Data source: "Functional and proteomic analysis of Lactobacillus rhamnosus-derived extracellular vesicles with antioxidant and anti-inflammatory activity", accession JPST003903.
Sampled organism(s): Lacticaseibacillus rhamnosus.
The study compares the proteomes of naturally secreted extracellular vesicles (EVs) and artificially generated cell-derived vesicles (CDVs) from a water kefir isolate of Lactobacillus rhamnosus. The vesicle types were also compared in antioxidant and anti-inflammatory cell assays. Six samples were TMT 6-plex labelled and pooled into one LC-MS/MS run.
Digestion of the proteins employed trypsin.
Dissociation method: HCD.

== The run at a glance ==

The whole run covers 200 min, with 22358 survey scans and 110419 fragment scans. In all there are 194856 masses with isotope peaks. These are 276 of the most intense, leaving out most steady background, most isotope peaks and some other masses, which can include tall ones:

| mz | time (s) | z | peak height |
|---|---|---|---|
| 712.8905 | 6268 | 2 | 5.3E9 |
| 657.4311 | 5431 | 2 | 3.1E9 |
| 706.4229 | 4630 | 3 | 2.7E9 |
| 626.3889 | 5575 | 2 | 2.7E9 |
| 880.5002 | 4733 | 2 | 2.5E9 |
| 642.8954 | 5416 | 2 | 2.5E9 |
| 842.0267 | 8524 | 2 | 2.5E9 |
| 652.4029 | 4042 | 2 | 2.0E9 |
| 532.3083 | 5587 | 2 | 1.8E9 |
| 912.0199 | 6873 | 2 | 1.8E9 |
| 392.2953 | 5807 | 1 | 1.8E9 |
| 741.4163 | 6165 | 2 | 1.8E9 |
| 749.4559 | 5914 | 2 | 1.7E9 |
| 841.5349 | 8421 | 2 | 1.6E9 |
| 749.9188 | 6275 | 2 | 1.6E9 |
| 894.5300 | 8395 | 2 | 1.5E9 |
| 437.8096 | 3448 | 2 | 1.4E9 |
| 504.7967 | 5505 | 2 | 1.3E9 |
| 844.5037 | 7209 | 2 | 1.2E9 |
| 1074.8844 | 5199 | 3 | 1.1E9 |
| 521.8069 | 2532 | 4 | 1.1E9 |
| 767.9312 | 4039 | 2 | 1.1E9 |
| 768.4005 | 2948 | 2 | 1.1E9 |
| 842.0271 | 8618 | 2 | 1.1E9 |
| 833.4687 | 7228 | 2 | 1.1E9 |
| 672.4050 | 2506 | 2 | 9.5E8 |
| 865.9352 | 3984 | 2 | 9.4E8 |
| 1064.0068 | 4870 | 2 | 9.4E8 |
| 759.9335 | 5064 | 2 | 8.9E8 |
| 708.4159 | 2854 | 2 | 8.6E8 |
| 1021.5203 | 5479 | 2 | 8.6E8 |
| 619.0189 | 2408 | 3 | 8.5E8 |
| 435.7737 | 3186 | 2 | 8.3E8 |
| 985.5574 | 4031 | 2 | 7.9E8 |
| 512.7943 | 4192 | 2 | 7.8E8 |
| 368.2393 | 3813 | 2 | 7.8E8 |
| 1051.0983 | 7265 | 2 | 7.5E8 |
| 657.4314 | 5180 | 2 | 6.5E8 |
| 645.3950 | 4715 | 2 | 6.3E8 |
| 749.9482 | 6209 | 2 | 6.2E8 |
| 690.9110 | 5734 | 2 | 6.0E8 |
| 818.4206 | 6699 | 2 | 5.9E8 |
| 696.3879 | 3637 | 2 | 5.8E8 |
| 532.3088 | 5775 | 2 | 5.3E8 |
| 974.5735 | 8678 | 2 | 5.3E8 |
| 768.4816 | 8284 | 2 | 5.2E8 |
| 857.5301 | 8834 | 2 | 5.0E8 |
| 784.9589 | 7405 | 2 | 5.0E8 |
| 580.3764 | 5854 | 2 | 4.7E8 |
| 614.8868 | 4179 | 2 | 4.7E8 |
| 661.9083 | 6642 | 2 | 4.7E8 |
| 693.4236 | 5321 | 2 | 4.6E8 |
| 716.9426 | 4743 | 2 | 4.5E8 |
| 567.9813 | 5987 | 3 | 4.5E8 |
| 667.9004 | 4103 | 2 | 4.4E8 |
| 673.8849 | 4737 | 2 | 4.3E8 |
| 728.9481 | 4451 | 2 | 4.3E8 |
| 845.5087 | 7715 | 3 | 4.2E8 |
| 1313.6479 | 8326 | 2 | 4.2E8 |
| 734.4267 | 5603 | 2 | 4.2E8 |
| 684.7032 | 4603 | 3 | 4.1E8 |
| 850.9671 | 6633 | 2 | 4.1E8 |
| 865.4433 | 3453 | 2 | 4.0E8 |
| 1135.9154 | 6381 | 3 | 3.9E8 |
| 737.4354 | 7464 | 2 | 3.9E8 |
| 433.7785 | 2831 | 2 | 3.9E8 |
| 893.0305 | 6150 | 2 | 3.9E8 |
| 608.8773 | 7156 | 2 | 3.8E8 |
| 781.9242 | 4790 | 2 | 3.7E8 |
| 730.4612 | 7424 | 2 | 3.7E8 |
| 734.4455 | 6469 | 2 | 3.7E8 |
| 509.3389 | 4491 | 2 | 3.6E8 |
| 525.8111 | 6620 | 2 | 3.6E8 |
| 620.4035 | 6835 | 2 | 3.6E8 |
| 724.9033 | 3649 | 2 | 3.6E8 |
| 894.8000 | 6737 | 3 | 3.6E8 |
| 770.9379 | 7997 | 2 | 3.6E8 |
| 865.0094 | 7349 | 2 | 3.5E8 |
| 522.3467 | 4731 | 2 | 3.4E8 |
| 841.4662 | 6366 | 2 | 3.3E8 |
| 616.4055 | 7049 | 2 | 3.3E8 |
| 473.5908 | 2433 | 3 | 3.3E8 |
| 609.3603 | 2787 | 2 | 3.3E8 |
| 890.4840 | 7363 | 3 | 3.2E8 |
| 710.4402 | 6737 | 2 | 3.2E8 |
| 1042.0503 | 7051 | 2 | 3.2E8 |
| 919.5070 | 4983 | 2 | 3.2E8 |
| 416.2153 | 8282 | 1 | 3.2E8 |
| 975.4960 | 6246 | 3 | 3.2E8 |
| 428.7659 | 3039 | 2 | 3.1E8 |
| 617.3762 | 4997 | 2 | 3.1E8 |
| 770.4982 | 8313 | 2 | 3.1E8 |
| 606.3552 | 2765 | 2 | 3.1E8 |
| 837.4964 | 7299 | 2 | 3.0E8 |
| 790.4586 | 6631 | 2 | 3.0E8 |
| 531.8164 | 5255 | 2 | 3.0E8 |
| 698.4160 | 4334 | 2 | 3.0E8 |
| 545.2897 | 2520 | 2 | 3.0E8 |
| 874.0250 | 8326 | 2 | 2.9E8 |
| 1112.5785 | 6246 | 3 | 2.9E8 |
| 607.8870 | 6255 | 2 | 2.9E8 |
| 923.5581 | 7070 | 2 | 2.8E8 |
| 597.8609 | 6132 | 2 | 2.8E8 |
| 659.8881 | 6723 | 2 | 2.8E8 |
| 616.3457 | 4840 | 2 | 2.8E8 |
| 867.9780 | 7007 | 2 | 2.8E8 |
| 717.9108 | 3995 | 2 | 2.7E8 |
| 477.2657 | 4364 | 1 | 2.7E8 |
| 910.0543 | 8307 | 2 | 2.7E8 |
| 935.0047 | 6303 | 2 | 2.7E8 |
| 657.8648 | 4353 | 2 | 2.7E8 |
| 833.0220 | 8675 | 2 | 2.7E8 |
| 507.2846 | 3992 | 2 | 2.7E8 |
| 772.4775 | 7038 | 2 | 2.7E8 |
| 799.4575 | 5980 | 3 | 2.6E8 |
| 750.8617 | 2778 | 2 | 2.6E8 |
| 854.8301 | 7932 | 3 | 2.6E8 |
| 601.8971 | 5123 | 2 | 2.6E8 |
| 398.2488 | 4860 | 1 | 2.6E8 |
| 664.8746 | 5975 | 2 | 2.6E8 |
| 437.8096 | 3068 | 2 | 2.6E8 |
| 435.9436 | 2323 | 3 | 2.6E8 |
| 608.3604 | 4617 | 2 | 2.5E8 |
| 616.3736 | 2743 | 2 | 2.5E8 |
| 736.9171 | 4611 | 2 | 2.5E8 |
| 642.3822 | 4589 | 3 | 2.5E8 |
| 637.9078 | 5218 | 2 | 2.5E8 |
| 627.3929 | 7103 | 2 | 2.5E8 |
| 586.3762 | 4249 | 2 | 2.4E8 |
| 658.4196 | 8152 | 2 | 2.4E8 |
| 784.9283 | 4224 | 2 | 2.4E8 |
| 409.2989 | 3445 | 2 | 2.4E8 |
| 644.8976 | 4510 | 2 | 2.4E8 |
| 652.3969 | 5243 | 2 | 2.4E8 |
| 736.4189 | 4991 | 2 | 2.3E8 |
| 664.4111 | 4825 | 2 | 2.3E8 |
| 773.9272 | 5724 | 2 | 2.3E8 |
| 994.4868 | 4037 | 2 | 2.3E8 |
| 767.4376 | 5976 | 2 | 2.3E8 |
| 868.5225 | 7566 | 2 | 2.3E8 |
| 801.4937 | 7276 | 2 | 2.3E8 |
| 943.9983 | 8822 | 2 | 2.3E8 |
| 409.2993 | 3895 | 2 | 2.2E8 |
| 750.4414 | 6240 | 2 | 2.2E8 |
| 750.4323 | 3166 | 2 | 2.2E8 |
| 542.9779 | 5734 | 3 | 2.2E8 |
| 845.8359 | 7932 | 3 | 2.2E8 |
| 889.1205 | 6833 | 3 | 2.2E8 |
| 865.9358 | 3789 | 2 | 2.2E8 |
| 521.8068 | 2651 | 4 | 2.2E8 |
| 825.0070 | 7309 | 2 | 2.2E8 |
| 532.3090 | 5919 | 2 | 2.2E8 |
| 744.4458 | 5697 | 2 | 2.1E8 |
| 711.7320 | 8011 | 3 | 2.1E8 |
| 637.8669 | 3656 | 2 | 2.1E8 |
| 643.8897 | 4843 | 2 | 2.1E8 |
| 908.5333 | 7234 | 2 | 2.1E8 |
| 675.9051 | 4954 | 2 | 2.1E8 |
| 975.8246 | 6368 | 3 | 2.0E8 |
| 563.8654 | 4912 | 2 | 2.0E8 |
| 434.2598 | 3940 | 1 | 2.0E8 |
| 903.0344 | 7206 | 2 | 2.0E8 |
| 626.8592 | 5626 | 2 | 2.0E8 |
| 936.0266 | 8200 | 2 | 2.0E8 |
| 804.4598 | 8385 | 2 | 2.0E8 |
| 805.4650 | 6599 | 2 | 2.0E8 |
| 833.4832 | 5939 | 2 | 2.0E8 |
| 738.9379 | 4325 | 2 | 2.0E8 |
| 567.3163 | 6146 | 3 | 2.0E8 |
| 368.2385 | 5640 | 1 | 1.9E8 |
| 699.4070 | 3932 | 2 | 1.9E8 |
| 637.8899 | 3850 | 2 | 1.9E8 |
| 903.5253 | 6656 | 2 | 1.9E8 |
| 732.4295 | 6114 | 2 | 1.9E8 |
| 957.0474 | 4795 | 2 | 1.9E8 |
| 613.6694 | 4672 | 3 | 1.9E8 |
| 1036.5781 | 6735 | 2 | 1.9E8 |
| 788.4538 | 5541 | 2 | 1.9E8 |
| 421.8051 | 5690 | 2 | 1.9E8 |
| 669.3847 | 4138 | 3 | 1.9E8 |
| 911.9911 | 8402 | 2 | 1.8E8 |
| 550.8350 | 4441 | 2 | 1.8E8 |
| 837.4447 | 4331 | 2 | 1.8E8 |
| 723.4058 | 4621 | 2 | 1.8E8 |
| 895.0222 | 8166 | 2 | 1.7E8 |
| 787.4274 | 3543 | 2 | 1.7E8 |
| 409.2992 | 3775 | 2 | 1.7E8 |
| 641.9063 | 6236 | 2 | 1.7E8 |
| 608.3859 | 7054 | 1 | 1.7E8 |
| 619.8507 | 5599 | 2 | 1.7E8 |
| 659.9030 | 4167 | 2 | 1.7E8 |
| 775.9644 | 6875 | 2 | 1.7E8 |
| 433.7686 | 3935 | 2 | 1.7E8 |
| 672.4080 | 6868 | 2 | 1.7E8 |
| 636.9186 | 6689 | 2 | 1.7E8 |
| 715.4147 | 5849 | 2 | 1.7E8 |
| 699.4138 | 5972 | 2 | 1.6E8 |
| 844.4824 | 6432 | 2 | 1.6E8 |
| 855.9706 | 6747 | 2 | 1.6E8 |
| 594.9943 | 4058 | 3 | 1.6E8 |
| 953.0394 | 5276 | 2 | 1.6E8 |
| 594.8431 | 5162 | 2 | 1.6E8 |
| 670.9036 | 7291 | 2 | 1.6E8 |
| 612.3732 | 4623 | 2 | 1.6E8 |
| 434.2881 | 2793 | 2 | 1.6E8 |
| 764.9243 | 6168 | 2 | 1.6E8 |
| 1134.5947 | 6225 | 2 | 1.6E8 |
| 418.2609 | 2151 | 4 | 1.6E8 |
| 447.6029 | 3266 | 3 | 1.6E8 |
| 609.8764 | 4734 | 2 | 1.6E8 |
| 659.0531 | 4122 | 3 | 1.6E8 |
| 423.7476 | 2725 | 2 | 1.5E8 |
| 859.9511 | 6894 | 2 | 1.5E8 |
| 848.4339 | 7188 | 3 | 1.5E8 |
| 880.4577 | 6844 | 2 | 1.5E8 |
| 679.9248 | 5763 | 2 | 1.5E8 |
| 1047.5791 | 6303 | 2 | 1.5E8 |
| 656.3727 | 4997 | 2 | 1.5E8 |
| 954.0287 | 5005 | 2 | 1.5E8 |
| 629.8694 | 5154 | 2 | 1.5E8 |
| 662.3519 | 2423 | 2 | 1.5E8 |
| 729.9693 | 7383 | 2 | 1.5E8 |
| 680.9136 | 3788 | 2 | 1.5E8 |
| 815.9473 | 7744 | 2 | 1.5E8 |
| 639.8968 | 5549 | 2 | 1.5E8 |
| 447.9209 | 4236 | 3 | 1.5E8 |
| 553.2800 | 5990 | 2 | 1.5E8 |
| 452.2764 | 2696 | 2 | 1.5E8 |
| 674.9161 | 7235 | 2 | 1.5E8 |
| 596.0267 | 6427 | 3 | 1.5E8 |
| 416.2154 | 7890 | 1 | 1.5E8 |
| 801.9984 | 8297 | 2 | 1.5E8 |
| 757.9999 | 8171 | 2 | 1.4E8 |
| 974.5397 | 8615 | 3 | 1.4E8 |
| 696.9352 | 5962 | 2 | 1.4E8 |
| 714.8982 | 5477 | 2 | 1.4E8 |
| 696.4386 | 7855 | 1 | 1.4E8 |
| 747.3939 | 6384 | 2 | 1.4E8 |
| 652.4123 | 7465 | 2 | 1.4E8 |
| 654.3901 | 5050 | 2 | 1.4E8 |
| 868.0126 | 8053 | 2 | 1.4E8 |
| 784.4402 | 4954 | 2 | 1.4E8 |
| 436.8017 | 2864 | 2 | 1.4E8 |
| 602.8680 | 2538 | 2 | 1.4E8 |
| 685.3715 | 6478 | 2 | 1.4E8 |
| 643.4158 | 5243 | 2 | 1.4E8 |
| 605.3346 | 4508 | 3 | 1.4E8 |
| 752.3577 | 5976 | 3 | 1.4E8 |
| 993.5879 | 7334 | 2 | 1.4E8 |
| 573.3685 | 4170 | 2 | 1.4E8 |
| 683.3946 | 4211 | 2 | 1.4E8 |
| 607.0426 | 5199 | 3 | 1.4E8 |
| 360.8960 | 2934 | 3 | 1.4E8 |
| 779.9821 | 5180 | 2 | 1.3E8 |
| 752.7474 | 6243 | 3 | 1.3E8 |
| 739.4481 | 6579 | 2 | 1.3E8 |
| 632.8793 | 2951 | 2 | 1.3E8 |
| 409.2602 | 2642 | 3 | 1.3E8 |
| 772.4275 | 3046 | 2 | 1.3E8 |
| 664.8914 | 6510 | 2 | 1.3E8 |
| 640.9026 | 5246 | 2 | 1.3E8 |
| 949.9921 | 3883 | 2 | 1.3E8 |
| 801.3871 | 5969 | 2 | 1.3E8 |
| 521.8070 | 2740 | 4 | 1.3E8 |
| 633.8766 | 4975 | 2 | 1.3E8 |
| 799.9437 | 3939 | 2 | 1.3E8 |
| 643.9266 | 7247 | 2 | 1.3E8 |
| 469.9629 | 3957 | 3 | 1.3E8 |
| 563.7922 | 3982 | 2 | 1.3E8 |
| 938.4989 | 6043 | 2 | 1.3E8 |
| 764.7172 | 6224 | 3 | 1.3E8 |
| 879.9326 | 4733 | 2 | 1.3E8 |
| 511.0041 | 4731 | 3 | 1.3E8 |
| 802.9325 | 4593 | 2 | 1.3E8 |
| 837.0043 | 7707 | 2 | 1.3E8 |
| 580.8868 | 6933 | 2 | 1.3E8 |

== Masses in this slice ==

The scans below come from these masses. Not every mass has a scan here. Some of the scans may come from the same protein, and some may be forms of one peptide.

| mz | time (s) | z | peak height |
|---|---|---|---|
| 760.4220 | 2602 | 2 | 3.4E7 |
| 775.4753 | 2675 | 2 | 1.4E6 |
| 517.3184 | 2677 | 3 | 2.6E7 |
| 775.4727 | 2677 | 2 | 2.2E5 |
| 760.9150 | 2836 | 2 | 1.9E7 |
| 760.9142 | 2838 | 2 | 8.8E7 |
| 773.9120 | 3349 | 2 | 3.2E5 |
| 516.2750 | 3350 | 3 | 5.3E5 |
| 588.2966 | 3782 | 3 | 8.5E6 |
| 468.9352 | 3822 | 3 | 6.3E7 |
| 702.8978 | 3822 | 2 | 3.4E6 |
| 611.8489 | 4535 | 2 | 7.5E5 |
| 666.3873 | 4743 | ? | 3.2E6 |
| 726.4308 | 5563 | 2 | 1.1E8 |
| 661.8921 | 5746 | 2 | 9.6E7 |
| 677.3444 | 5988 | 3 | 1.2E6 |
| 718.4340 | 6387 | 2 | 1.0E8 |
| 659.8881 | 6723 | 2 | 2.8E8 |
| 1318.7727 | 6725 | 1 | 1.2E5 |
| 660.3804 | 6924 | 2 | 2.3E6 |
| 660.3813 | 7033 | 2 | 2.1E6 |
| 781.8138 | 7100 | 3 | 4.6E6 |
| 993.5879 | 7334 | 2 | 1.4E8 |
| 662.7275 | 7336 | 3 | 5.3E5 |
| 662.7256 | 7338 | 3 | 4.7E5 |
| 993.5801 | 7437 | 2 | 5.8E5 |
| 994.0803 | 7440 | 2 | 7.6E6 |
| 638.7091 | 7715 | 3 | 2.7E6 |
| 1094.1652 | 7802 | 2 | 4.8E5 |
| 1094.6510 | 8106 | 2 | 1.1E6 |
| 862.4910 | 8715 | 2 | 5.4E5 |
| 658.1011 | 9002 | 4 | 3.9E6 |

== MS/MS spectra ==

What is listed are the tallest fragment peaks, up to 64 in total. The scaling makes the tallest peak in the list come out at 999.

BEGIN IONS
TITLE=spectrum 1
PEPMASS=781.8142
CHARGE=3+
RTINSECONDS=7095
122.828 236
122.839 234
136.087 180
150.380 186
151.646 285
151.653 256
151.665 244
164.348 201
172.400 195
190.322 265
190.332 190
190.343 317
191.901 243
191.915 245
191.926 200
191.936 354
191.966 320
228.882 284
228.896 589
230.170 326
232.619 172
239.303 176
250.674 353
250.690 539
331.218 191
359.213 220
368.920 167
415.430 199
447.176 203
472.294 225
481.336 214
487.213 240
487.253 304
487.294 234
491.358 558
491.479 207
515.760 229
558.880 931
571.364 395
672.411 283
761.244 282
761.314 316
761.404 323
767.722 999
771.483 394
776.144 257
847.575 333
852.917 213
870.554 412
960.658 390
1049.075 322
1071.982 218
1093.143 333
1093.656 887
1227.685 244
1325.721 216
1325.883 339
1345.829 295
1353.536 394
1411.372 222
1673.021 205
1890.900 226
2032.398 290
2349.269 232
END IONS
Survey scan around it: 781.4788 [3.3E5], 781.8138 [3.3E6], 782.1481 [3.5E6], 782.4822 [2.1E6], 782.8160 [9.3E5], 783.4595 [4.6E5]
Peak labels: 230.170 -> intact tag, 331.218 -> a1, 359.213 -> b1, 472.294 -> b2, 558.880 -> y7^2, 571.364 -> b3, 672.411 -> b4, 771.483 -> b5, 776.144 -> parent-NH3^3, 847.575 -> y4, 870.554 -> b6, 960.658 -> y5, 1227.685 -> b9, 1345.829 -> y9
Putative peptide: (tmt)-ELVTVVQNDGVLGGK(tmt)K(tmt) - 0.99
From: Pyruvate kinase (pyk, A0A7Y7UHL5)

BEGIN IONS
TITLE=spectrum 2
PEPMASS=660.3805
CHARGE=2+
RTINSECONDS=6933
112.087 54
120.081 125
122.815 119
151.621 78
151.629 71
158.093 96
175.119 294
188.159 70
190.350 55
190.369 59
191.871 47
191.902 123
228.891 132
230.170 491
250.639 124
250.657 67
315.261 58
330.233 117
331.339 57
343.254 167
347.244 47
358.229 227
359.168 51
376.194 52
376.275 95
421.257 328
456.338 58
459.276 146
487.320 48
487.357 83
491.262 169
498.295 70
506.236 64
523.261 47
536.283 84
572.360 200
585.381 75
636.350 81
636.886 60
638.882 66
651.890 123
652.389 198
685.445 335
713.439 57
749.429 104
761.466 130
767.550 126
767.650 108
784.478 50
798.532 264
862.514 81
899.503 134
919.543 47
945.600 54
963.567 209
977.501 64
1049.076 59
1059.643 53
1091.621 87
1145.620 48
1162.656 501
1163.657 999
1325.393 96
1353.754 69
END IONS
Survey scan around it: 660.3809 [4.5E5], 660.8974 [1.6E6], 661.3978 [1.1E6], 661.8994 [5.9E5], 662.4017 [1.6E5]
Peak labels: 112.087 -> immonium R-NH3, 120.081 -> immonium F, 158.093 -> y1-NH3, 175.119 -> y1, 230.170 -> intact tag, 315.261 -> a1, 343.254 -> b1, 421.257 -> y3, 456.338 -> b2, 536.283 -> y4, 585.381 -> b3, 685.445 -> a5, 713.439 -> b5, 784.478 -> b6, 899.503 -> b7, 977.501 -> y9
Putative peptide: (tmt)-LIEAGAN(deam)VFR - 0.99
From: Pyruvate kinase (pyk, A0A7Y7UHL5)

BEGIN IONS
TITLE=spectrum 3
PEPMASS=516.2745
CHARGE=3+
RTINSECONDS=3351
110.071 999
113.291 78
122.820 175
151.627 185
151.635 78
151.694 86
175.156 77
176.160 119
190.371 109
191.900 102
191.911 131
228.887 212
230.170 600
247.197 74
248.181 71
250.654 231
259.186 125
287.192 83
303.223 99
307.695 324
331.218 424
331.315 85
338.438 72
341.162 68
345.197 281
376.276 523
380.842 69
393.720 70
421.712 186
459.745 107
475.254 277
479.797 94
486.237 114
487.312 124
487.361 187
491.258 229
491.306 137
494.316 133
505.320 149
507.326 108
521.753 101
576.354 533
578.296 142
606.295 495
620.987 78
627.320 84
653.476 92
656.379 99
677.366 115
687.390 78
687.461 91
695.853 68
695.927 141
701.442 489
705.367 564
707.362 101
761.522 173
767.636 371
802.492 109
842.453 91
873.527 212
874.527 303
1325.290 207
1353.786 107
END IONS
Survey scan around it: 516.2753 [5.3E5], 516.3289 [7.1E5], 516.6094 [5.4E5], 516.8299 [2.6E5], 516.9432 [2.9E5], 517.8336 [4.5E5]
Peak labels: 110.071 -> immonium H, 230.170 -> intact tag, 376.276 -> y1, 421.712 -> b5^2, 475.254 -> b2, 486.237 -> b6^2, 487.312 -> y2-H2O, 505.320 -> y2, 521.753 -> b7^2, 576.354 -> y3, 578.296 -> a3, 606.295 -> b3, 677.366 -> a4, 687.390 -> y4-H2O, 705.367 -> b4, 842.453 -> y5
Putative peptide: (tmt)-MNMVHEAEK(tmt) - 0.99
From: Pyruvate kinase (pyk, A0A7Y7UHL5)

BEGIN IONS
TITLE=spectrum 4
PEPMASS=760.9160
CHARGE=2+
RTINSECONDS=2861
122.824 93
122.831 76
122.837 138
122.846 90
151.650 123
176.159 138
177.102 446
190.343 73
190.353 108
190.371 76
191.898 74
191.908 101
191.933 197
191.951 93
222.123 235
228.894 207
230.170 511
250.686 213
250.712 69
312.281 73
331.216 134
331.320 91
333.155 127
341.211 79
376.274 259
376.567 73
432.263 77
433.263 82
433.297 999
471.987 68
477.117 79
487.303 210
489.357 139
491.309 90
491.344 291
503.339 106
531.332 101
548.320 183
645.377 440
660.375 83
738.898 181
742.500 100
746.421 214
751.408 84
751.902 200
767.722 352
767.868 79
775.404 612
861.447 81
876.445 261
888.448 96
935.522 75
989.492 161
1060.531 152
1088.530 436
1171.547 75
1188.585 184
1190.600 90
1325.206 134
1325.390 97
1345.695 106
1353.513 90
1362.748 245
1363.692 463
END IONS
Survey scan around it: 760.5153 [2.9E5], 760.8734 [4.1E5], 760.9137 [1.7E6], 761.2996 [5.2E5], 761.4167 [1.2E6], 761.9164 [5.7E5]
Peak labels: 230.170 -> intact tag, 331.216 -> b1, 376.274 -> y1, 432.263 -> b2, 433.297 -> y2, 503.339 -> a3, 531.332 -> b3, 548.320 -> y3, 645.377 -> y4, 660.375 -> b4, 746.421 -> y5, 751.902 -> parent-H2O^2, 775.404 -> b5, 861.447 -> y6, 876.445 -> b6, 1060.531 -> a8, 1088.530 -> b8, 1190.600 -> y9
Putative peptide: (tmt)-TTVEDTPN(deam)GK(tmt) - 0.99
From: Pyruvate kinase (pyk, A0A7Y7UHL5)

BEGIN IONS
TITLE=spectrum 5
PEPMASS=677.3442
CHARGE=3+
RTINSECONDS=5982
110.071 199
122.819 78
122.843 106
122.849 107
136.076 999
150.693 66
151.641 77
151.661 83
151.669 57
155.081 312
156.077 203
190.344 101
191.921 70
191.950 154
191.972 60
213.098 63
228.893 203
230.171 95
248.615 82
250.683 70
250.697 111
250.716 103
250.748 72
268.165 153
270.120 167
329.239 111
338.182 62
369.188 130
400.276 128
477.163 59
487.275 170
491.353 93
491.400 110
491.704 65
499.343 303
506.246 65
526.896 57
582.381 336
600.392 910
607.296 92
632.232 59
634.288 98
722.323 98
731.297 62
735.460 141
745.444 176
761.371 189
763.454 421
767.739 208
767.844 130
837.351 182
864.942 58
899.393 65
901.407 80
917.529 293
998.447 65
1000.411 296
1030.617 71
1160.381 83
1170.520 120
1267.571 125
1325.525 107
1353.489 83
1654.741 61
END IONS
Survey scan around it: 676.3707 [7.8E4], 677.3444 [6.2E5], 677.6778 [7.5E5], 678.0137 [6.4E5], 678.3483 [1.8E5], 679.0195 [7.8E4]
Peak labels: 110.071 -> immonium H, 136.076 -> immonium Y, 155.081 -> internal-PG, 156.077 -> y1, 213.098 -> y2, 230.171 -> intact tag, 268.165 -> internal-PGL, 270.120 -> y3, 329.239 -> b1, 338.182 -> internal-THV, 369.188 -> y4, 400.276 -> b2, 491.704 -> y9-H2O^2, 499.343 -> b3, 506.246 -> y5, 582.381 -> b4-H2O, 600.392 -> b4, 607.296 -> y6, 634.288 -> y12^2, 722.323 -> y7, 735.460 -> a5, 745.444 -> b5-H2O, 763.454 -> b5, 837.351 -> y8, 917.529 -> b7, 1000.411 -> y9, 1030.617 -> b8, 1170.520 -> y11, 1267.571 -> y12
Putative peptide: (tmt)-VAVTYPGLYDDTHVGGH - 0.99
From: Pyruvate kinase (pyk, A0A7Y7UHL5)

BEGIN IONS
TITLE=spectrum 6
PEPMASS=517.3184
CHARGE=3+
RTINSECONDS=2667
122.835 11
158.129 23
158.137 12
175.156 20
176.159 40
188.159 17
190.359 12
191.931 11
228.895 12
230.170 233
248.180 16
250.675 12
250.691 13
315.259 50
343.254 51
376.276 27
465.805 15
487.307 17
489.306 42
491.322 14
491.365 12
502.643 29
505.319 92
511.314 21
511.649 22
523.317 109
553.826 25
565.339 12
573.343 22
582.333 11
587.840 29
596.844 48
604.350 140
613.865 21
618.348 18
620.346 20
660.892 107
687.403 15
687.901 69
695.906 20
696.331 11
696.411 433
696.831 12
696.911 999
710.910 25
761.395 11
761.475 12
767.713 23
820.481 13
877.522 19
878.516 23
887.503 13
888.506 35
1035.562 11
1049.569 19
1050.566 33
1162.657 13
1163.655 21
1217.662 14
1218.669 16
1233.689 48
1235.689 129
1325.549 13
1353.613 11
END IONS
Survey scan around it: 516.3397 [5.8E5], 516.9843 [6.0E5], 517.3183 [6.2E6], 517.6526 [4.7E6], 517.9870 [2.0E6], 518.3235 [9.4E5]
Peak labels: 230.170 -> intact tag, 315.259 -> a1, 343.254 -> b1, 376.276 -> y1, 465.805 -> b4^2, 487.307 -> y2-H2O, 489.306 -> y4^2, 505.319 -> y2, 511.314 -> parent-H2O^3, 511.649 -> parent-H2O^3+i, 523.317 -> b5^2, 553.826 -> y5^2, 573.343 -> b3, 587.840 -> b6^2, 604.350 -> y6^2, 620.346 -> y3
Putative peptide: (tmt)-ITEK(tmt)DEK(tmt) - 0.99
From: Pyruvate kinase (pyk, A0A7Y7UHL5)

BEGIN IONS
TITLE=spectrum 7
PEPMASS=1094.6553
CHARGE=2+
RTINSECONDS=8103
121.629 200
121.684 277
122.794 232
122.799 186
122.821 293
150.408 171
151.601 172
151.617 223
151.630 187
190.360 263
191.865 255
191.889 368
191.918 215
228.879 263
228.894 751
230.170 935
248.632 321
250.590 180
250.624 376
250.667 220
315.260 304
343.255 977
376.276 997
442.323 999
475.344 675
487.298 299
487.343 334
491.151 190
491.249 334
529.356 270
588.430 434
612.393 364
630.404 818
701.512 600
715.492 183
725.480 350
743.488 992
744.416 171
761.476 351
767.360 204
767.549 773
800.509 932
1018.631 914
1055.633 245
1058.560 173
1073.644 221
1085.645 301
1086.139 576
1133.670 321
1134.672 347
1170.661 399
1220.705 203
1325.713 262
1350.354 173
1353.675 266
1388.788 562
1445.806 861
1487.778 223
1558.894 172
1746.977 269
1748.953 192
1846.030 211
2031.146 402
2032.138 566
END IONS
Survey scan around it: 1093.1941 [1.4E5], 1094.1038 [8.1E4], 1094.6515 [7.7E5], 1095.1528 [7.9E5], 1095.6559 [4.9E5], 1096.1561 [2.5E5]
Peak labels: 230.170 -> intact tag, 315.260 -> a1, 343.255 -> b1, 376.276 -> y1, 442.323 -> b2, 475.344 -> y2, 529.356 -> b3, 588.430 -> y3, 612.393 -> b4-H2O, 630.404 -> b4, 701.512 -> y4, 715.492 -> a5, 725.480 -> b5-H2O, 743.488 -> b5, 800.509 -> b6, 1018.631 -> y7, 1055.633 -> b9, 1085.645 -> parent-H2O^2, 1086.139 -> parent-NH3^2, 1133.670 -> y8, 1134.672 -> y8+i, 1170.661 -> b10, 1220.705 -> y9, 1388.788 -> y11, 1445.806 -> y12, 1487.778 -> b13, 1558.894 -> y13, 1746.977 -> y15, 1846.030 -> y16
Putative peptide: (tmt)-IVSTLGPASN(deam)TTDIIVK(tmt) - 0.90
From: Pyruvate kinase (pyk, A0A7Y7UHL5)

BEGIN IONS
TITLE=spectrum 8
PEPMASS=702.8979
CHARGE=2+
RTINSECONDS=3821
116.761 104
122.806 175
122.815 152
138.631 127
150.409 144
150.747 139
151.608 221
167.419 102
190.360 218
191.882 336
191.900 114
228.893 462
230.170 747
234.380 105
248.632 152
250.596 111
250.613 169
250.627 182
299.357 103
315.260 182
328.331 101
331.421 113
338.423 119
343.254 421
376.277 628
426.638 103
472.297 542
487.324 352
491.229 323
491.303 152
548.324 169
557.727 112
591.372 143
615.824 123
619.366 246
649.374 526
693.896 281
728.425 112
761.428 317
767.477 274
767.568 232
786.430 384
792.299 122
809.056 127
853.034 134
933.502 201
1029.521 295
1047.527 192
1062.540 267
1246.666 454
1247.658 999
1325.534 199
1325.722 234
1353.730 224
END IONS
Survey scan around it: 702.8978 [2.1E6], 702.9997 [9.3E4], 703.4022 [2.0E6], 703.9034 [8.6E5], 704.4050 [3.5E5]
Peak labels: 230.170 -> intact tag, 315.260 -> a1, 343.254 -> b1, 376.277 -> y1, 472.297 -> b2, 491.303 -> y2, 548.324 -> y3, 591.372 -> a3, 619.366 -> b3, 649.374 -> y4, 693.896 -> parent-H2O^2, 786.430 -> y5, 933.502 -> y6, 1029.521 -> b7, 1062.540 -> y7
Putative peptide: (tmt)-IEFHTGDK(tmt) - 0.99
From: Pyruvate kinase (pyk, A0A7Y7UHL5)

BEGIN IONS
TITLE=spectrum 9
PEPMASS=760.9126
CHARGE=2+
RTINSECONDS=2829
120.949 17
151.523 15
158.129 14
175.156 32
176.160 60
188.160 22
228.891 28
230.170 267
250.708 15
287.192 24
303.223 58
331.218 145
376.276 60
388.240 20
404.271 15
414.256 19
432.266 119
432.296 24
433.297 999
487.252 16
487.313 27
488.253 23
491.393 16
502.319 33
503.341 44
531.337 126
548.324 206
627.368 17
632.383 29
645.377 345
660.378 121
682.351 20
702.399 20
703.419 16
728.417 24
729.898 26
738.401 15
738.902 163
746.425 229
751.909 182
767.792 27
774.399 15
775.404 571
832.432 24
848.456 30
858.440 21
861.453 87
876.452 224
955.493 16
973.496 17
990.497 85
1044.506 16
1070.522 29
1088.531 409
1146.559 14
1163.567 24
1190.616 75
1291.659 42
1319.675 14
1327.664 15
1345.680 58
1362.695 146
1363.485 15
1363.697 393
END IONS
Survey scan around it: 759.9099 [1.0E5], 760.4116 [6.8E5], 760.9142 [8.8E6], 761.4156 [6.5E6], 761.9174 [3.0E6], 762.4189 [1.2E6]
Same precursor as scan 4. The peaks in common include that scan's b8, y1, y2, y3, y4, y5, y6 and y9.
Peak labels: 230.170 -> intact tag, 303.223 -> a1, 331.218 -> b1, 376.276 -> y1, 404.271 -> a2, 414.256 -> b2-H2O, 432.266 -> b2, 433.297 -> y2, 503.341 -> a3, 531.337 -> b3, 548.324 -> y3, 627.368 -> y4-H2O, 632.383 -> a4, 645.377 -> y4, 660.378 -> b4, 728.417 -> y5-H2O, 746.425 -> y5, 751.909 -> parent-H2O^2, 775.404 -> b5, 848.456 -> a6, 858.440 -> b6-H2O, 861.453 -> y6, 876.452 -> b6, 955.493 -> b7-H2O, 973.496 -> b7, 990.497 -> y7, 1070.522 -> b8-H2O, 1088.531 -> b8, 1190.616 -> y9
Putative peptide: (tmt)-TTVEDTPN(deam)GK(tmt) - 0.99
From: Pyruvate kinase (pyk, A0A7Y7UHL5)

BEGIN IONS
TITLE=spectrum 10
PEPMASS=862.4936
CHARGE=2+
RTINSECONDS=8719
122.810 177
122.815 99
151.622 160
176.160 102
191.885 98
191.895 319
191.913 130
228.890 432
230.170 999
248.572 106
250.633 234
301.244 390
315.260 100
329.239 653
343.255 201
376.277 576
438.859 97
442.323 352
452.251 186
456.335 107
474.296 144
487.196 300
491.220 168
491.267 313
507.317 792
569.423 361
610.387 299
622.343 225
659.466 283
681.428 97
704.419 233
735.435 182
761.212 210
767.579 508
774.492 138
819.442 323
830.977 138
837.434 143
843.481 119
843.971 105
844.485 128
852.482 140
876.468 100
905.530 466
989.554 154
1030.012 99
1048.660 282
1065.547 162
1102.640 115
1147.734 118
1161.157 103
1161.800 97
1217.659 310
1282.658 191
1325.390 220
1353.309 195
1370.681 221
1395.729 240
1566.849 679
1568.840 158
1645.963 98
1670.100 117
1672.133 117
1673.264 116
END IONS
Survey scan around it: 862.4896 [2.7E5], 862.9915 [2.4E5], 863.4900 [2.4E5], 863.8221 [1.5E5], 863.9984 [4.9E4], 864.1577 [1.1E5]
Peak labels: 230.170 -> intact tag, 301.244 -> a1, 329.239 -> b1, 376.277 -> y1, 442.323 -> b2, 507.317 -> y2, 622.343 -> y3, 704.419 -> b4, 735.435 -> y4, 819.442 -> b5, 876.468 -> b6, 905.530 -> y6, 989.554 -> b7, 1102.640 -> b8, 1217.659 -> b9, 1282.658 -> y9, 1395.729 -> y10
Putative peptide: (tmt)-VLFDDGLIDMK(tmt) - 0.99
From: Pyruvate kinase (pyk, A0A7Y7UHL5)

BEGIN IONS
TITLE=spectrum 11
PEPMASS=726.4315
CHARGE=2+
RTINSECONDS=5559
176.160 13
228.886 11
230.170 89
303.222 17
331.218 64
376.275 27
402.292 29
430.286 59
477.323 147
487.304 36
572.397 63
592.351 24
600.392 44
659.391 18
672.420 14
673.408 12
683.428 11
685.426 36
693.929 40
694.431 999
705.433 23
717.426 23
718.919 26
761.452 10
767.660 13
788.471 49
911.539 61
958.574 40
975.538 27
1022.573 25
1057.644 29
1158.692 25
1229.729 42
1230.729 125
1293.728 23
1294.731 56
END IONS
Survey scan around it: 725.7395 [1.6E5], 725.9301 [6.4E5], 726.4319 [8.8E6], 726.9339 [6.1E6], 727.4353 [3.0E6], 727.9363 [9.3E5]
Peak labels: 230.170 -> intact tag, 303.222 -> a1, 331.218 -> b1, 376.275 -> y1, 402.292 -> a2, 430.286 -> b2, 477.323 -> y2, 487.304 -> b3, 572.397 -> a4, 592.351 -> y3, 600.392 -> b4, 683.428 -> b5-CH4SO, 694.431 -> parent-CH4SO^2, 705.433 -> y4, 717.426 -> parent-H2O^2, 788.471 -> y5-CH4SO, 911.539 -> b7-CH4SO, 958.574 -> y7-CH4SO, 975.538 -> b7, 1022.573 -> y7, 1057.644 -> y8-CH4SO
Putative peptide: (tmt)-TVGIM(ox)LDTK(tmt) - 0.99
From: Pyruvate kinase (pyk, A0A7Y7UHL5)

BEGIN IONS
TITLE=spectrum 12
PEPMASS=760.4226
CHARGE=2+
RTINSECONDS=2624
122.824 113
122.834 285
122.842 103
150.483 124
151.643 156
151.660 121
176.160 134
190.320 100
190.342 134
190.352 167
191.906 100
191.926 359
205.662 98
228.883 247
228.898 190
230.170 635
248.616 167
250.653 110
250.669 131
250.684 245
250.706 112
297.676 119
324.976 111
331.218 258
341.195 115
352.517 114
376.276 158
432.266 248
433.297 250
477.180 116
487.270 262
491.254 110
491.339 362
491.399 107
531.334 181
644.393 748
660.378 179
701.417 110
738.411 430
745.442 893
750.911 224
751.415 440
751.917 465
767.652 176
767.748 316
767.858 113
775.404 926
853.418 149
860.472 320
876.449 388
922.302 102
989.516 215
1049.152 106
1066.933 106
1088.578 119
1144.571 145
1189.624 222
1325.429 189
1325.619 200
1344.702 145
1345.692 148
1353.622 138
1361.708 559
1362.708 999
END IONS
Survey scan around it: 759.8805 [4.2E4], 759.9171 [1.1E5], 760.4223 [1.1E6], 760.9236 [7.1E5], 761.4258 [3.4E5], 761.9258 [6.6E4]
Against scan 9, this peptide measures about 0.98 Da lighter. Recurring here: that scan's b1, b2, b3, b4, b5, b6, y1 and y2. Shifted by that mass: that scan's y4 to 644.393, y5 to 745.442, y6 to 860.472, y7 to 989.516, y9 to 1189.624.
Peak labels: 230.170 -> intact tag, 331.218 -> b1, 376.276 -> y1, 432.266 -> b2, 433.297 -> y2, 531.334 -> b3, 644.393 -> y4, 660.378 -> b4, 745.442 -> y5, 751.415 -> parent-H2O^2, 751.917 -> parent-NH3^2, 775.404 -> b5, 860.472 -> y6, 876.449 -> b6, 989.516 -> y7, 1088.578 -> y8, 1144.571 -> b9, 1189.624 -> y9
Putative peptide: (tmt)-TTVEDTPNGK(tmt) - 0.99
From: Pyruvate kinase (pyk, A0A7Y7UHL5)

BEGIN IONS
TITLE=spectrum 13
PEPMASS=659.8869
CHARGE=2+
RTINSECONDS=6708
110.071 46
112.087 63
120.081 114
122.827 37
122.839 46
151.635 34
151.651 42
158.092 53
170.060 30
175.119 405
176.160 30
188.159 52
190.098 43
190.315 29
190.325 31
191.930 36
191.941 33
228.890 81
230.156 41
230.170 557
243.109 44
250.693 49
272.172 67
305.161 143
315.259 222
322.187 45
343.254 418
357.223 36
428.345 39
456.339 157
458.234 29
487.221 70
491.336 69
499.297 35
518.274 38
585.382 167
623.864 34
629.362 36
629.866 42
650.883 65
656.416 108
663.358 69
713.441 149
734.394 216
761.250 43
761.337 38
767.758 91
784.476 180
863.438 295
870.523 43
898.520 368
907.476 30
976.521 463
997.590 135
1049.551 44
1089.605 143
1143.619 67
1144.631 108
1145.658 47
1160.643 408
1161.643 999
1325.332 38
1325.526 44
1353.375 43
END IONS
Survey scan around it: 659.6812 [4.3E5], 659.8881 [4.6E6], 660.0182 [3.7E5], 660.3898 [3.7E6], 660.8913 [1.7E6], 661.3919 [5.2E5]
Compared with scan 2, this peptide measures about 0.99 Da lighter. Shared peaks include that scan's b1, b2, b3, b5, b6 and y1. Moved by the same mass: scan 2's b7 to 898.520, y9 to 976.521.
Peak labels: 112.087 -> immonium R-NH3, 120.081 -> immonium F, 158.092 -> y1-NH3, 175.119 -> y1, 230.170 -> intact tag, 243.109 -> internal-GAN, 305.161 -> y2-NH3, 315.259 -> a1, 322.187 -> y2, 343.254 -> b1, 428.345 -> a2, 456.339 -> b2, 518.274 -> y4-NH3, 585.382 -> b3, 650.883 -> parent-H2O^2, 656.416 -> b4, 663.358 -> y6, 713.441 -> b5, 734.394 -> y7, 784.476 -> b6, 863.438 -> y8, 870.523 -> a7, 898.520 -> b7, 976.521 -> y9, 997.590 -> b8
Putative peptide: (tmt)-LIEAGANVFR - 0.99
From: Pyruvate kinase (pyk, A0A7Y7UHL5)

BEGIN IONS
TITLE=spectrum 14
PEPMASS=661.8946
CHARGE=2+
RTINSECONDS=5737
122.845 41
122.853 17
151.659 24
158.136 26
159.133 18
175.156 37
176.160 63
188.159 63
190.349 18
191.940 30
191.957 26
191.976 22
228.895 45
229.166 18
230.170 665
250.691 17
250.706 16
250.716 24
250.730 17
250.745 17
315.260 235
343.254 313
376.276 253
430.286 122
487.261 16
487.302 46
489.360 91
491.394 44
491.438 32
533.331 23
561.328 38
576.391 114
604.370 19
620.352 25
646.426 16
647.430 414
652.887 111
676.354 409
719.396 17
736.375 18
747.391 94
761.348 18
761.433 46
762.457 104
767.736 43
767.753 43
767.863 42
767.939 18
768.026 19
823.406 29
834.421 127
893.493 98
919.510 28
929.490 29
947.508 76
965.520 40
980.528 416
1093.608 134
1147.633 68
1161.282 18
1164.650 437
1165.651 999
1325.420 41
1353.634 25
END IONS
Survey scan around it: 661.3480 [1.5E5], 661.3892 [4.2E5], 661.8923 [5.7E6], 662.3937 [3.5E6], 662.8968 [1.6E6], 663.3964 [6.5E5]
Peak labels: 230.170 -> intact tag, 315.260 -> a1, 343.254 -> b1, 376.276 -> y1, 430.286 -> b2, 489.360 -> y2, 533.331 -> a3, 561.328 -> b3, 576.391 -> y3, 647.430 -> y4, 652.887 -> parent-H2O^2, 676.354 -> b4, 719.396 -> a5, 747.391 -> b5, 762.457 -> y5, 834.421 -> b6, 893.493 -> y6, 919.510 -> a7, 929.490 -> b7-H2O, 947.508 -> b7, 980.528 -> y7
Putative peptide: (tmt)-ISMDASLK(tmt) - 0.99
From: Pyruvate kinase (pyk, A0A7Y7UHL5)

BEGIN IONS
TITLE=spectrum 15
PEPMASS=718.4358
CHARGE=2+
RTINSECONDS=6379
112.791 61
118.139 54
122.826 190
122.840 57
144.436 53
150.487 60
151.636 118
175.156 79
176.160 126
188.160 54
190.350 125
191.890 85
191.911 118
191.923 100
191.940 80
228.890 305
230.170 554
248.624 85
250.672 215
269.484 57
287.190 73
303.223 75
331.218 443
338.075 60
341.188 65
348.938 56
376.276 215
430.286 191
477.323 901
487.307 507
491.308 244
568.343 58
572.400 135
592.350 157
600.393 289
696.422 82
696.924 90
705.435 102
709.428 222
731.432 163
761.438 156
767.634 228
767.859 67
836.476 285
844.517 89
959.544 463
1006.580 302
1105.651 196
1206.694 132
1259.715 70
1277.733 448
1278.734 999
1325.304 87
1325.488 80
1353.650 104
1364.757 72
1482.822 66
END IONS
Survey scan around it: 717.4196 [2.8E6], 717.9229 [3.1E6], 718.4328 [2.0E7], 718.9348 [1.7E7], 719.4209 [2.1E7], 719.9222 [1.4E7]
Compared with scan 11, the neutral mass is about 15.99 Da lighter. Shared peaks include that scan's b1, b2, b3, b4, y1, y2, y3 and y4. Moved by the same mass: scan 11's b7 to 959.544, y7 to 1006.580.
Peak labels: 230.170 -> intact tag, 303.223 -> a1, 331.218 -> b1, 376.276 -> y1, 430.286 -> b2, 477.323 -> y2, 487.307 -> b3, 572.400 -> a4, 592.350 -> y3, 600.393 -> b4, 705.435 -> y4, 709.428 -> parent-H2O^2, 731.432 -> b5, 836.476 -> y5, 844.517 -> b6, 959.544 -> b7, 1006.580 -> y7, 1105.651 -> y8
Putative peptide: (tmt)-TVGIMLDTK(tmt) - 0.99
From: Pyruvate kinase (pyk, A0A7Y7UHL5)

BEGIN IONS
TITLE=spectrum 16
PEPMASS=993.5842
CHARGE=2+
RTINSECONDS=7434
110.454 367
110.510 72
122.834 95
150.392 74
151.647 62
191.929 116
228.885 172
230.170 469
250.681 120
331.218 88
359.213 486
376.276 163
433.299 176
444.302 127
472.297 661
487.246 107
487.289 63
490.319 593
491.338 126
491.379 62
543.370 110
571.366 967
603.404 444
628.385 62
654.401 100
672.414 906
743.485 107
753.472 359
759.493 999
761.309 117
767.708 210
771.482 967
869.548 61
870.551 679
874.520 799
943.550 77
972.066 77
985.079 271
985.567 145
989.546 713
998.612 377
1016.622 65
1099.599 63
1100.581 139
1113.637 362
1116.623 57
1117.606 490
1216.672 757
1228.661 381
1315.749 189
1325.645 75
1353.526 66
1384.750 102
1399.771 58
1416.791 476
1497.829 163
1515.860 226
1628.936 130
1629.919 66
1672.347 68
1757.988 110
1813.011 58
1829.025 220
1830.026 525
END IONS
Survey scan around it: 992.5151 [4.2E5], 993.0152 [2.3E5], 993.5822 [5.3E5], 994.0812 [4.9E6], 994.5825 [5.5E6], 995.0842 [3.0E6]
Against scan 1, the neutral mass is about 357.27 Da lighter. The peaks in common include scan 1's b1, b2, b3, b4, b5 and b6. Shifted by that mass: scan 1's y4 to 490.319 (y3 here), y5 to 603.404 (y4 here).
Peak labels: 230.170 -> intact tag, 331.218 -> a1, 359.213 -> b1, 376.276 -> y1, 433.299 -> y2, 444.302 -> a2, 472.297 -> b2, 490.319 -> y3, 543.370 -> a3, 571.366 -> b3, 603.404 -> y4, 654.401 -> b4-H2O, 672.414 -> b4, 743.485 -> a5, 753.472 -> b5-H2O, 759.493 -> y6, 771.482 -> b5, 870.551 -> b6, 874.520 -> y7, 985.079 -> parent-NH3^2, 998.612 -> b7, 1099.599 -> y9-NH3, 1116.623 -> y9
Putative peptide: (tmt)-ELVTVVQNDGVLGGK(tmt) - 0.99
From: Pyruvate kinase (pyk, A0A7Y7UHL5)

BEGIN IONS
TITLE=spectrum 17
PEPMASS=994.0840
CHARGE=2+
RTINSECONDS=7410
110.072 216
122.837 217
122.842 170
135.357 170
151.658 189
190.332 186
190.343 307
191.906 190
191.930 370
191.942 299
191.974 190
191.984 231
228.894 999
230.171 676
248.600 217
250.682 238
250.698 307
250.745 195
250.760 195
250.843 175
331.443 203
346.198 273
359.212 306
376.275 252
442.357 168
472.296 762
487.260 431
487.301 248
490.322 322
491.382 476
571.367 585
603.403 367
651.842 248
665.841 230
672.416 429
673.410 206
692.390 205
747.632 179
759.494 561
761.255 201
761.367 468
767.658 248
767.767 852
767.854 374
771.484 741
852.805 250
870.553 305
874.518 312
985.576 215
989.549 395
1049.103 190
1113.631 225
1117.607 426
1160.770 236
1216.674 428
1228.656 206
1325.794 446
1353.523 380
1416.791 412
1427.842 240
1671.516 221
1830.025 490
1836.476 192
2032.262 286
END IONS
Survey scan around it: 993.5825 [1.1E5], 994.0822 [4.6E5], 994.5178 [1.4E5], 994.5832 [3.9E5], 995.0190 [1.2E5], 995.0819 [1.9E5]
Compared with scan 16, the neutral mass is about 1.00 Da heavier. Recurring here: scan 16's b4, b5, b6, y1, y3, y4, y6 and y7. Shifted by that mass: scan 16's y9 to 1117.607.
Peak labels: 230.171 -> intact tag, 359.212 -> b1, 376.275 -> y1, 472.296 -> b2, 490.322 -> y3, 571.367 -> b3, 603.403 -> y4, 672.416 -> b4, 759.494 -> y6, 771.484 -> b5, 870.553 -> b6, 874.518 -> y7, 985.576 -> parent-NH3^2, 989.549 -> y8, 1113.631 -> b8, 1117.607 -> y9, 1216.674 -> y10, 1228.656 -> b9, 1416.791 -> y12
Putative peptide: (tmt)-ELVTVVQN(deam)DGVLGGK(tmt) - 0.98
From: Pyruvate kinase (pyk, A0A7Y7UHL5)

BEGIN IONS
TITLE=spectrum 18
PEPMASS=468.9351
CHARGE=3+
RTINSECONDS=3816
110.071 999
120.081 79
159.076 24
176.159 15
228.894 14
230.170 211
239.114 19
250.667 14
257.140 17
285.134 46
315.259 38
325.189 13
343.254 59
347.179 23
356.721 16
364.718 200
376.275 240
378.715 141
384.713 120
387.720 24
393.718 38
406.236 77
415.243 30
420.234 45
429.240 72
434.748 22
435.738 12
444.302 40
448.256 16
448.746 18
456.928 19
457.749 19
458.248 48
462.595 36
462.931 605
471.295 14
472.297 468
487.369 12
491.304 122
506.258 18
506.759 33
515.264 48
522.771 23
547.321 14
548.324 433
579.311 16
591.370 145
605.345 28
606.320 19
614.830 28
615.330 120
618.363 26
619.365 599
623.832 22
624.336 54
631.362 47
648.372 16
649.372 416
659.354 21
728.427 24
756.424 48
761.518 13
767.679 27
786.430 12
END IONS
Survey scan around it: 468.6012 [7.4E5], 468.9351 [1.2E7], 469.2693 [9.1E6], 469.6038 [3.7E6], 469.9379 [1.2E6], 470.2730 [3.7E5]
The same neutral mass as scan 8, in a different charge state and at about the same time. Shared peaks include scan 8's b1, b2, b3, y1, y2, y3, y4 and y5.
Peak labels: 110.071 -> immonium H, 120.081 -> immonium F, 159.076 -> internal-TG, 230.170 -> intact tag, 239.114 -> internal-HT, 257.140 -> internal-FH-CO, 285.134 -> internal-FH, 315.259 -> a1, 325.189 -> y4^2, 343.254 -> b1, 376.275 -> y1, 378.715 -> b4^2, 384.713 -> y5-H2O^2, 393.718 -> y5^2, 420.234 -> b5-H2O^2, 429.240 -> b5^2, 444.302 -> a2, 448.746 -> b6-H2O^2, 457.749 -> b6^2, 458.248 -> y6-H2O^2, 462.931 -> parent-H2O^3, 472.297 -> b2, 491.304 -> y2, 506.258 -> b7-H2O^2, 515.264 -> b7^2, 522.771 -> y7-H2O^2, 548.324 -> y3, 591.370 -> a3, 619.365 -> b3, 631.362 -> y4-H2O, 649.372 -> y4, 728.427 -> a4, 756.424 -> b4, 786.430 -> y5
Putative peptide: (tmt)-IEFHTGDK(tmt) - 0.99
From: Pyruvate kinase (pyk, A0A7Y7UHL5)

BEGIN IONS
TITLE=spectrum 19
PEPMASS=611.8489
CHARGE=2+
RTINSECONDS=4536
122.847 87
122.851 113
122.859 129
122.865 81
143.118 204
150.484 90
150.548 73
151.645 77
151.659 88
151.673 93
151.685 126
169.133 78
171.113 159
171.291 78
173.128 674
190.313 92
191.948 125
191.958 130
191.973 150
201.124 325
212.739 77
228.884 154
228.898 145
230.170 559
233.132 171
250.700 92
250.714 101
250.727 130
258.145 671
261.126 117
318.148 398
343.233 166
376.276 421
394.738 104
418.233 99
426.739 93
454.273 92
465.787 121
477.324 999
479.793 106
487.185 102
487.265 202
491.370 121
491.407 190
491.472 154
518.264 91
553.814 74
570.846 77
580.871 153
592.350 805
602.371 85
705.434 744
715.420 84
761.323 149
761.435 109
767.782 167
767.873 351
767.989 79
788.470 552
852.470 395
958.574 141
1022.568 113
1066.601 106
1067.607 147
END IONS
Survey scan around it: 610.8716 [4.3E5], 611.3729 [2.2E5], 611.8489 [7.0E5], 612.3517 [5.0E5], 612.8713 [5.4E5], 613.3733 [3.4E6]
Compared with scan 11, the neutral mass is about 229.17 Da lighter. Shared peaks include that scan's y1, y2, y3, y4 and y7. Moved by the same mass: that scan's b2 to 201.124, b3 to 258.145.
Peak labels: 143.118 -> internal-GI-CO, 171.113 -> internal-GI, 173.128 -> a2, 201.124 -> b2, 230.170 -> intact tag, 233.132 -> internal-IM(ox)-CO, 258.145 -> b3, 261.126 -> internal-IM(ox), 318.148 -> internal-GIM(ox), 376.276 -> y1, 394.738 -> y5-CH4SO^2, 426.739 -> y5^2, 477.324 -> y2, 518.264 -> b5, 592.350 -> y3, 705.434 -> y4, 788.470 -> y5-CH4SO, 852.470 -> y5, 958.574 -> y7-CH4SO, 1022.568 -> y7
Putative peptide: TVGIM(ox)LDTK(tmt) - 0.99
From: Pyruvate kinase (pyk, A0A7Y7UHL5)

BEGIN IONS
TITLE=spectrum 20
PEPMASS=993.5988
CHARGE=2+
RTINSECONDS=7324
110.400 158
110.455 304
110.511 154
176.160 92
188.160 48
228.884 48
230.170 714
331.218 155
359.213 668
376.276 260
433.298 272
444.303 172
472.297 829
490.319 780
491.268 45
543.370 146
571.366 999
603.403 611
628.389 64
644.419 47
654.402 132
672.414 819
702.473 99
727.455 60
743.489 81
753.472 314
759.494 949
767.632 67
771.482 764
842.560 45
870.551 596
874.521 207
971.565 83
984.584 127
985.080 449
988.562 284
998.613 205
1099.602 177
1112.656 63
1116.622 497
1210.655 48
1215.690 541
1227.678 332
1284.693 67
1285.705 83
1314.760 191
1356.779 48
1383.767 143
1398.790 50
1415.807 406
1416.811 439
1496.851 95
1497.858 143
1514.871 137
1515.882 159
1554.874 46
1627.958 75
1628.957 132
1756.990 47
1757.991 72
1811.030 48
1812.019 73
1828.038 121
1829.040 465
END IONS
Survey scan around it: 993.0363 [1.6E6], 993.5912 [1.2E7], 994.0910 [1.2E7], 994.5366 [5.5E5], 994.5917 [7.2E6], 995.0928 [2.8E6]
The same precursor as scan 16, but 2 min earlier. Shared peaks include that scan's b7, y1, y2, y3, y4, y6, y7 and y9.
Peak labels: 230.170 -> intact tag, 331.218 -> a1, 359.213 -> b1, 376.276 -> y1, 433.298 -> y2, 444.303 -> a2, 472.297 -> b2, 490.319 -> y3, 543.370 -> a3, 571.366 -> b3, 603.403 -> y4, 644.419 -> a4, 654.402 -> b4-H2O, 672.414 -> b4, 702.473 -> y5, 743.489 -> a5, 753.472 -> b5-H2O, 759.494 -> y6, 771.482 -> b5, 842.560 -> a6, 870.551 -> b6, 874.521 -> y7, 984.584 -> parent-H2O^2, 985.080 -> parent-NH3^2, 988.562 -> y8, 998.613 -> b7, 1099.602 -> y9-NH3, 1112.656 -> b8, 1116.622 -> y9, 1210.655 -> b9-NH3, 1215.690 -> y10, 1227.678 -> b9, 1284.693 -> b10, 1285.705 -> b10+i, 1314.760 -> y11, 1383.767 -> b11, 1398.790 -> y12-NH3, 1415.807 -> y12, 1416.811 -> y12+i, 1496.851 -> b12, 1497.858 -> y13-NH3, 1514.871 -> y13, 1515.882 -> y13+i, 1627.958 -> y14, 1628.957 -> y14+i
Putative peptide: (tmt)-ELVTVVQNDGVLGGK(tmt) - 0.90
From: Pyruvate kinase (pyk, A0A7Y7UHL5)

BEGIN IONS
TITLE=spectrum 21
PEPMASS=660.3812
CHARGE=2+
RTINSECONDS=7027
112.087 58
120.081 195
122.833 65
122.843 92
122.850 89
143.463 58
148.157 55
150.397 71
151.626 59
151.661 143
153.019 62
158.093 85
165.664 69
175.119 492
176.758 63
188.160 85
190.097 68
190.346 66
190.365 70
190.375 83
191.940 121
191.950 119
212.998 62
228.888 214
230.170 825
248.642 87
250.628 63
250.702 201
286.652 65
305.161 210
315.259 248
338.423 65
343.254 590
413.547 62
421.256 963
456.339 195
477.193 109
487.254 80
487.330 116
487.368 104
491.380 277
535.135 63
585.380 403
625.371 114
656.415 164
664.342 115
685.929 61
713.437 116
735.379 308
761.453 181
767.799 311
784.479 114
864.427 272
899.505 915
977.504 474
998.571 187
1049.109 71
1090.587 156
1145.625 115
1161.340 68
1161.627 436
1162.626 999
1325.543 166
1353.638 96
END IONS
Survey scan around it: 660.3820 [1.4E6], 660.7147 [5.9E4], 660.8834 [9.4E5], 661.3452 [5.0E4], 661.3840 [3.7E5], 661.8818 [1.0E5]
The same precursor as scan 2, but 2 min later. Recurring here: scan 2's b2, b3, b5, b6, b7, y1, y3 and y9.
Peak labels: 112.087 -> immonium R-NH3, 120.081 -> immonium F, 158.093 -> y1-NH3, 175.119 -> y1, 230.170 -> intact tag, 305.161 -> y2-NH3, 315.259 -> a1, 343.254 -> b1, 421.256 -> y3, 456.339 -> b2, 585.380 -> b3, 656.415 -> b4, 664.342 -> y6, 713.437 -> b5, 735.379 -> y7, 784.479 -> b6, 864.427 -> y8, 899.505 -> b7, 977.504 -> y9, 998.571 -> b8
Putative peptide: (tmt)-LIEAGAN(deam)VFR - 0.99
From: Pyruvate kinase (pyk, A0A7Y7UHL5)

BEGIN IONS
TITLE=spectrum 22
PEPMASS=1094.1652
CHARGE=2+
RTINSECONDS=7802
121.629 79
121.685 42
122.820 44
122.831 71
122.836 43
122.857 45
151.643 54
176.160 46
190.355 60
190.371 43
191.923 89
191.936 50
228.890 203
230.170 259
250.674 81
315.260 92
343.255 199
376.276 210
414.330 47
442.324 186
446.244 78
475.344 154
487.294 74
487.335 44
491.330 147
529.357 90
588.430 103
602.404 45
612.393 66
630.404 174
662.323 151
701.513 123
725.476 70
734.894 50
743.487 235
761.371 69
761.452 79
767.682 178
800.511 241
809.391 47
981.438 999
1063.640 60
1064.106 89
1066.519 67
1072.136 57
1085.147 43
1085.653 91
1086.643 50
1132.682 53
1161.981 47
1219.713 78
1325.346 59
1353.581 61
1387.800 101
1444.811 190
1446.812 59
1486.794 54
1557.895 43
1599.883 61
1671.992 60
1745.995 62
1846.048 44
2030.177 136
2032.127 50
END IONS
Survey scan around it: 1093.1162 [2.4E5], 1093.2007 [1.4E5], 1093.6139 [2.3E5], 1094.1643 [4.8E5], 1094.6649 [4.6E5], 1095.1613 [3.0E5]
Against scan 7, the neutral mass is about 0.98 Da lighter. The peaks in common include that scan's b3, b4, b5, b6, y1, y2, y3 and y4. Shifted by that mass: scan 7's b13 to 1486.794, y8 to 1132.682, y9 to 1219.713, y11 to 1387.800, y12 to 1444.811.
Peak labels: 230.170 -> intact tag, 315.260 -> a1, 343.255 -> b1, 376.276 -> y1, 414.330 -> a2, 442.324 -> b2, 475.344 -> y2, 529.357 -> b3, 588.430 -> y3, 602.404 -> a4, 612.393 -> b4-H2O, 630.404 -> b4, 701.513 -> y4, 725.476 -> b5-H2O, 743.487 -> b5, 800.511 -> b6, 1085.147 -> parent-H2O^2, 1085.653 -> parent-H2O^2+i, 1132.682 -> y8, 1219.713 -> y9, 1387.800 -> y11, 1444.811 -> y12, 1486.794 -> b13, 1557.895 -> y13, 1599.883 -> b14, 1745.995 -> y15
Putative peptide: (tmt)-IVSTLGPASNTTDIIVK(tmt) - 0.90
From: Pyruvate kinase (pyk, A0A7Y7UHL5)

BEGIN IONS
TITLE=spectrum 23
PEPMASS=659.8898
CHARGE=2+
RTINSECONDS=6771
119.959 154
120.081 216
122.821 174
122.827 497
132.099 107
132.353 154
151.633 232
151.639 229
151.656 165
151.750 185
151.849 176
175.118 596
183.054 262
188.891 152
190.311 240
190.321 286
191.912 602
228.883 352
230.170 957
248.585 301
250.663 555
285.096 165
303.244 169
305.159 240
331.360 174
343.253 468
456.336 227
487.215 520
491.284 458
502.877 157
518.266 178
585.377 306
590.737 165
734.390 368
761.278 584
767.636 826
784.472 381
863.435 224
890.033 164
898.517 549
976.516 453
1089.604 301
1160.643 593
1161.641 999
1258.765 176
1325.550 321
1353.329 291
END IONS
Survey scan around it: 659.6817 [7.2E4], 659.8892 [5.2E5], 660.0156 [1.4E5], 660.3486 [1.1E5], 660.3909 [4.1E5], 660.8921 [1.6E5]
Same precursor as scan 13. The peaks in common include scan 13's b2, b3, b6, b7, y1, y7, y8 and y9.
Peak labels: 120.081 -> immonium F, 175.118 -> y1, 230.170 -> intact tag, 305.159 -> y2-NH3, 343.253 -> b1, 456.336 -> b2, 518.266 -> y4-NH3, 585.377 -> b3, 734.390 -> y7, 784.472 -> b6, 863.435 -> y8, 898.517 -> b7, 976.516 -> y9
Putative peptide: (tmt)-LIEAGANVFR - 0.99
From: Pyruvate kinase (pyk, A0A7Y7UHL5)

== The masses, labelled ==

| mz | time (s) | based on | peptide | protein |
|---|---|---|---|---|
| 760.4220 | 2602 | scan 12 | (tmt)-TTVEDTPNGK(tmt) | pyk |
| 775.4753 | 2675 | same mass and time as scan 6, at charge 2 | (tmt)-ITEK(tmt)DEK(tmt) | pyk |
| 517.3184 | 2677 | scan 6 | (tmt)-ITEK(tmt)DEK(tmt) | pyk |
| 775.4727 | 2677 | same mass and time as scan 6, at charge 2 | (tmt)-ITEK(tmt)DEK(tmt) | pyk |
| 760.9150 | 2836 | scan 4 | (tmt)-TTVEDTPN(deam)GK(tmt) | pyk |
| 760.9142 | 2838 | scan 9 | (tmt)-TTVEDTPN(deam)GK(tmt) | pyk |
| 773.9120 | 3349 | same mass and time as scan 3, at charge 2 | (tmt)-MNMVHEAEK(tmt) | pyk |
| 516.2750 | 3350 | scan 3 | (tmt)-MNMVHEAEK(tmt) | pyk |
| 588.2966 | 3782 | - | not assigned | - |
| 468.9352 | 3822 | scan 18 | (tmt)-IEFHTGDK(tmt) | pyk |
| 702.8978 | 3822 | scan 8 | (tmt)-IEFHTGDK(tmt) | pyk |
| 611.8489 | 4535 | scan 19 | TVGIM(ox)LDTK(tmt) | pyk |
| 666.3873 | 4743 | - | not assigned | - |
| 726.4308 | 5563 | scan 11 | (tmt)-TVGIM(ox)LDTK(tmt) | pyk |
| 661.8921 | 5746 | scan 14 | (tmt)-ISMDASLK(tmt) | pyk |
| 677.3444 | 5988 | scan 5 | (tmt)-VAVTYPGLYDDTHVGGH | pyk |
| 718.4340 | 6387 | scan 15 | (tmt)-TVGIMLDTK(tmt) | pyk |
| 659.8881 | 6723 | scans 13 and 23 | (tmt)-LIEAGANVFR | pyk |
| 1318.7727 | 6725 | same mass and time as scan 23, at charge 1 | (tmt)-LIEAGANVFR | pyk |
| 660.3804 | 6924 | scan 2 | (tmt)-LIEAGAN(deam)VFR | pyk |
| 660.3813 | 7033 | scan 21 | (tmt)-LIEAGAN(deam)VFR | pyk |
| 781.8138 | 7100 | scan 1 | (tmt)-ELVTVVQNDGVLGGK(tmt)K(tmt) | pyk |
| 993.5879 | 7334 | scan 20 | (tmt)-ELVTVVQNDGVLGGK(tmt) | pyk |
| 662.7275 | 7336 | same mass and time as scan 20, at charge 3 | (tmt)-ELVTVVQNDGVLGGK(tmt) | pyk |
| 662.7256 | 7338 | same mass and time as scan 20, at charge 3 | (tmt)-ELVTVVQNDGVLGGK(tmt) | pyk |
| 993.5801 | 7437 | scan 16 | (tmt)-ELVTVVQNDGVLGGK(tmt) | pyk |
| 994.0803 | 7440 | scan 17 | (tmt)-ELVTVVQN(deam)DGVLGGK(tmt) | pyk |
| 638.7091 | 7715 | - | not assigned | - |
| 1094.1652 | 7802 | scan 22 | (tmt)-IVSTLGPASNTTDIIVK(tmt) | pyk |
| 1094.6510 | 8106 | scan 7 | (tmt)-IVSTLGPASN(deam)TTDIIVK(tmt) | pyk |
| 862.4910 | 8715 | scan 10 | (tmt)-VLFDDGLIDMK(tmt) | pyk |
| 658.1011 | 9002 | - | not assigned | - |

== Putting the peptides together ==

- Scans 1, 2, 3, 4, 5, 6, 7, 8, 9, 10, 11, 12, 13, 14, 15, 16, 17, 18, 19, 20, 21, 22 and 23: 12 peptides of Pyruvate kinase (pyk, A0A7Y7UHL5). These scans cover residues 6-32, 47-55, 60-68, 74-91, 94-101, 107-141 and 144-159 of its 588 residues.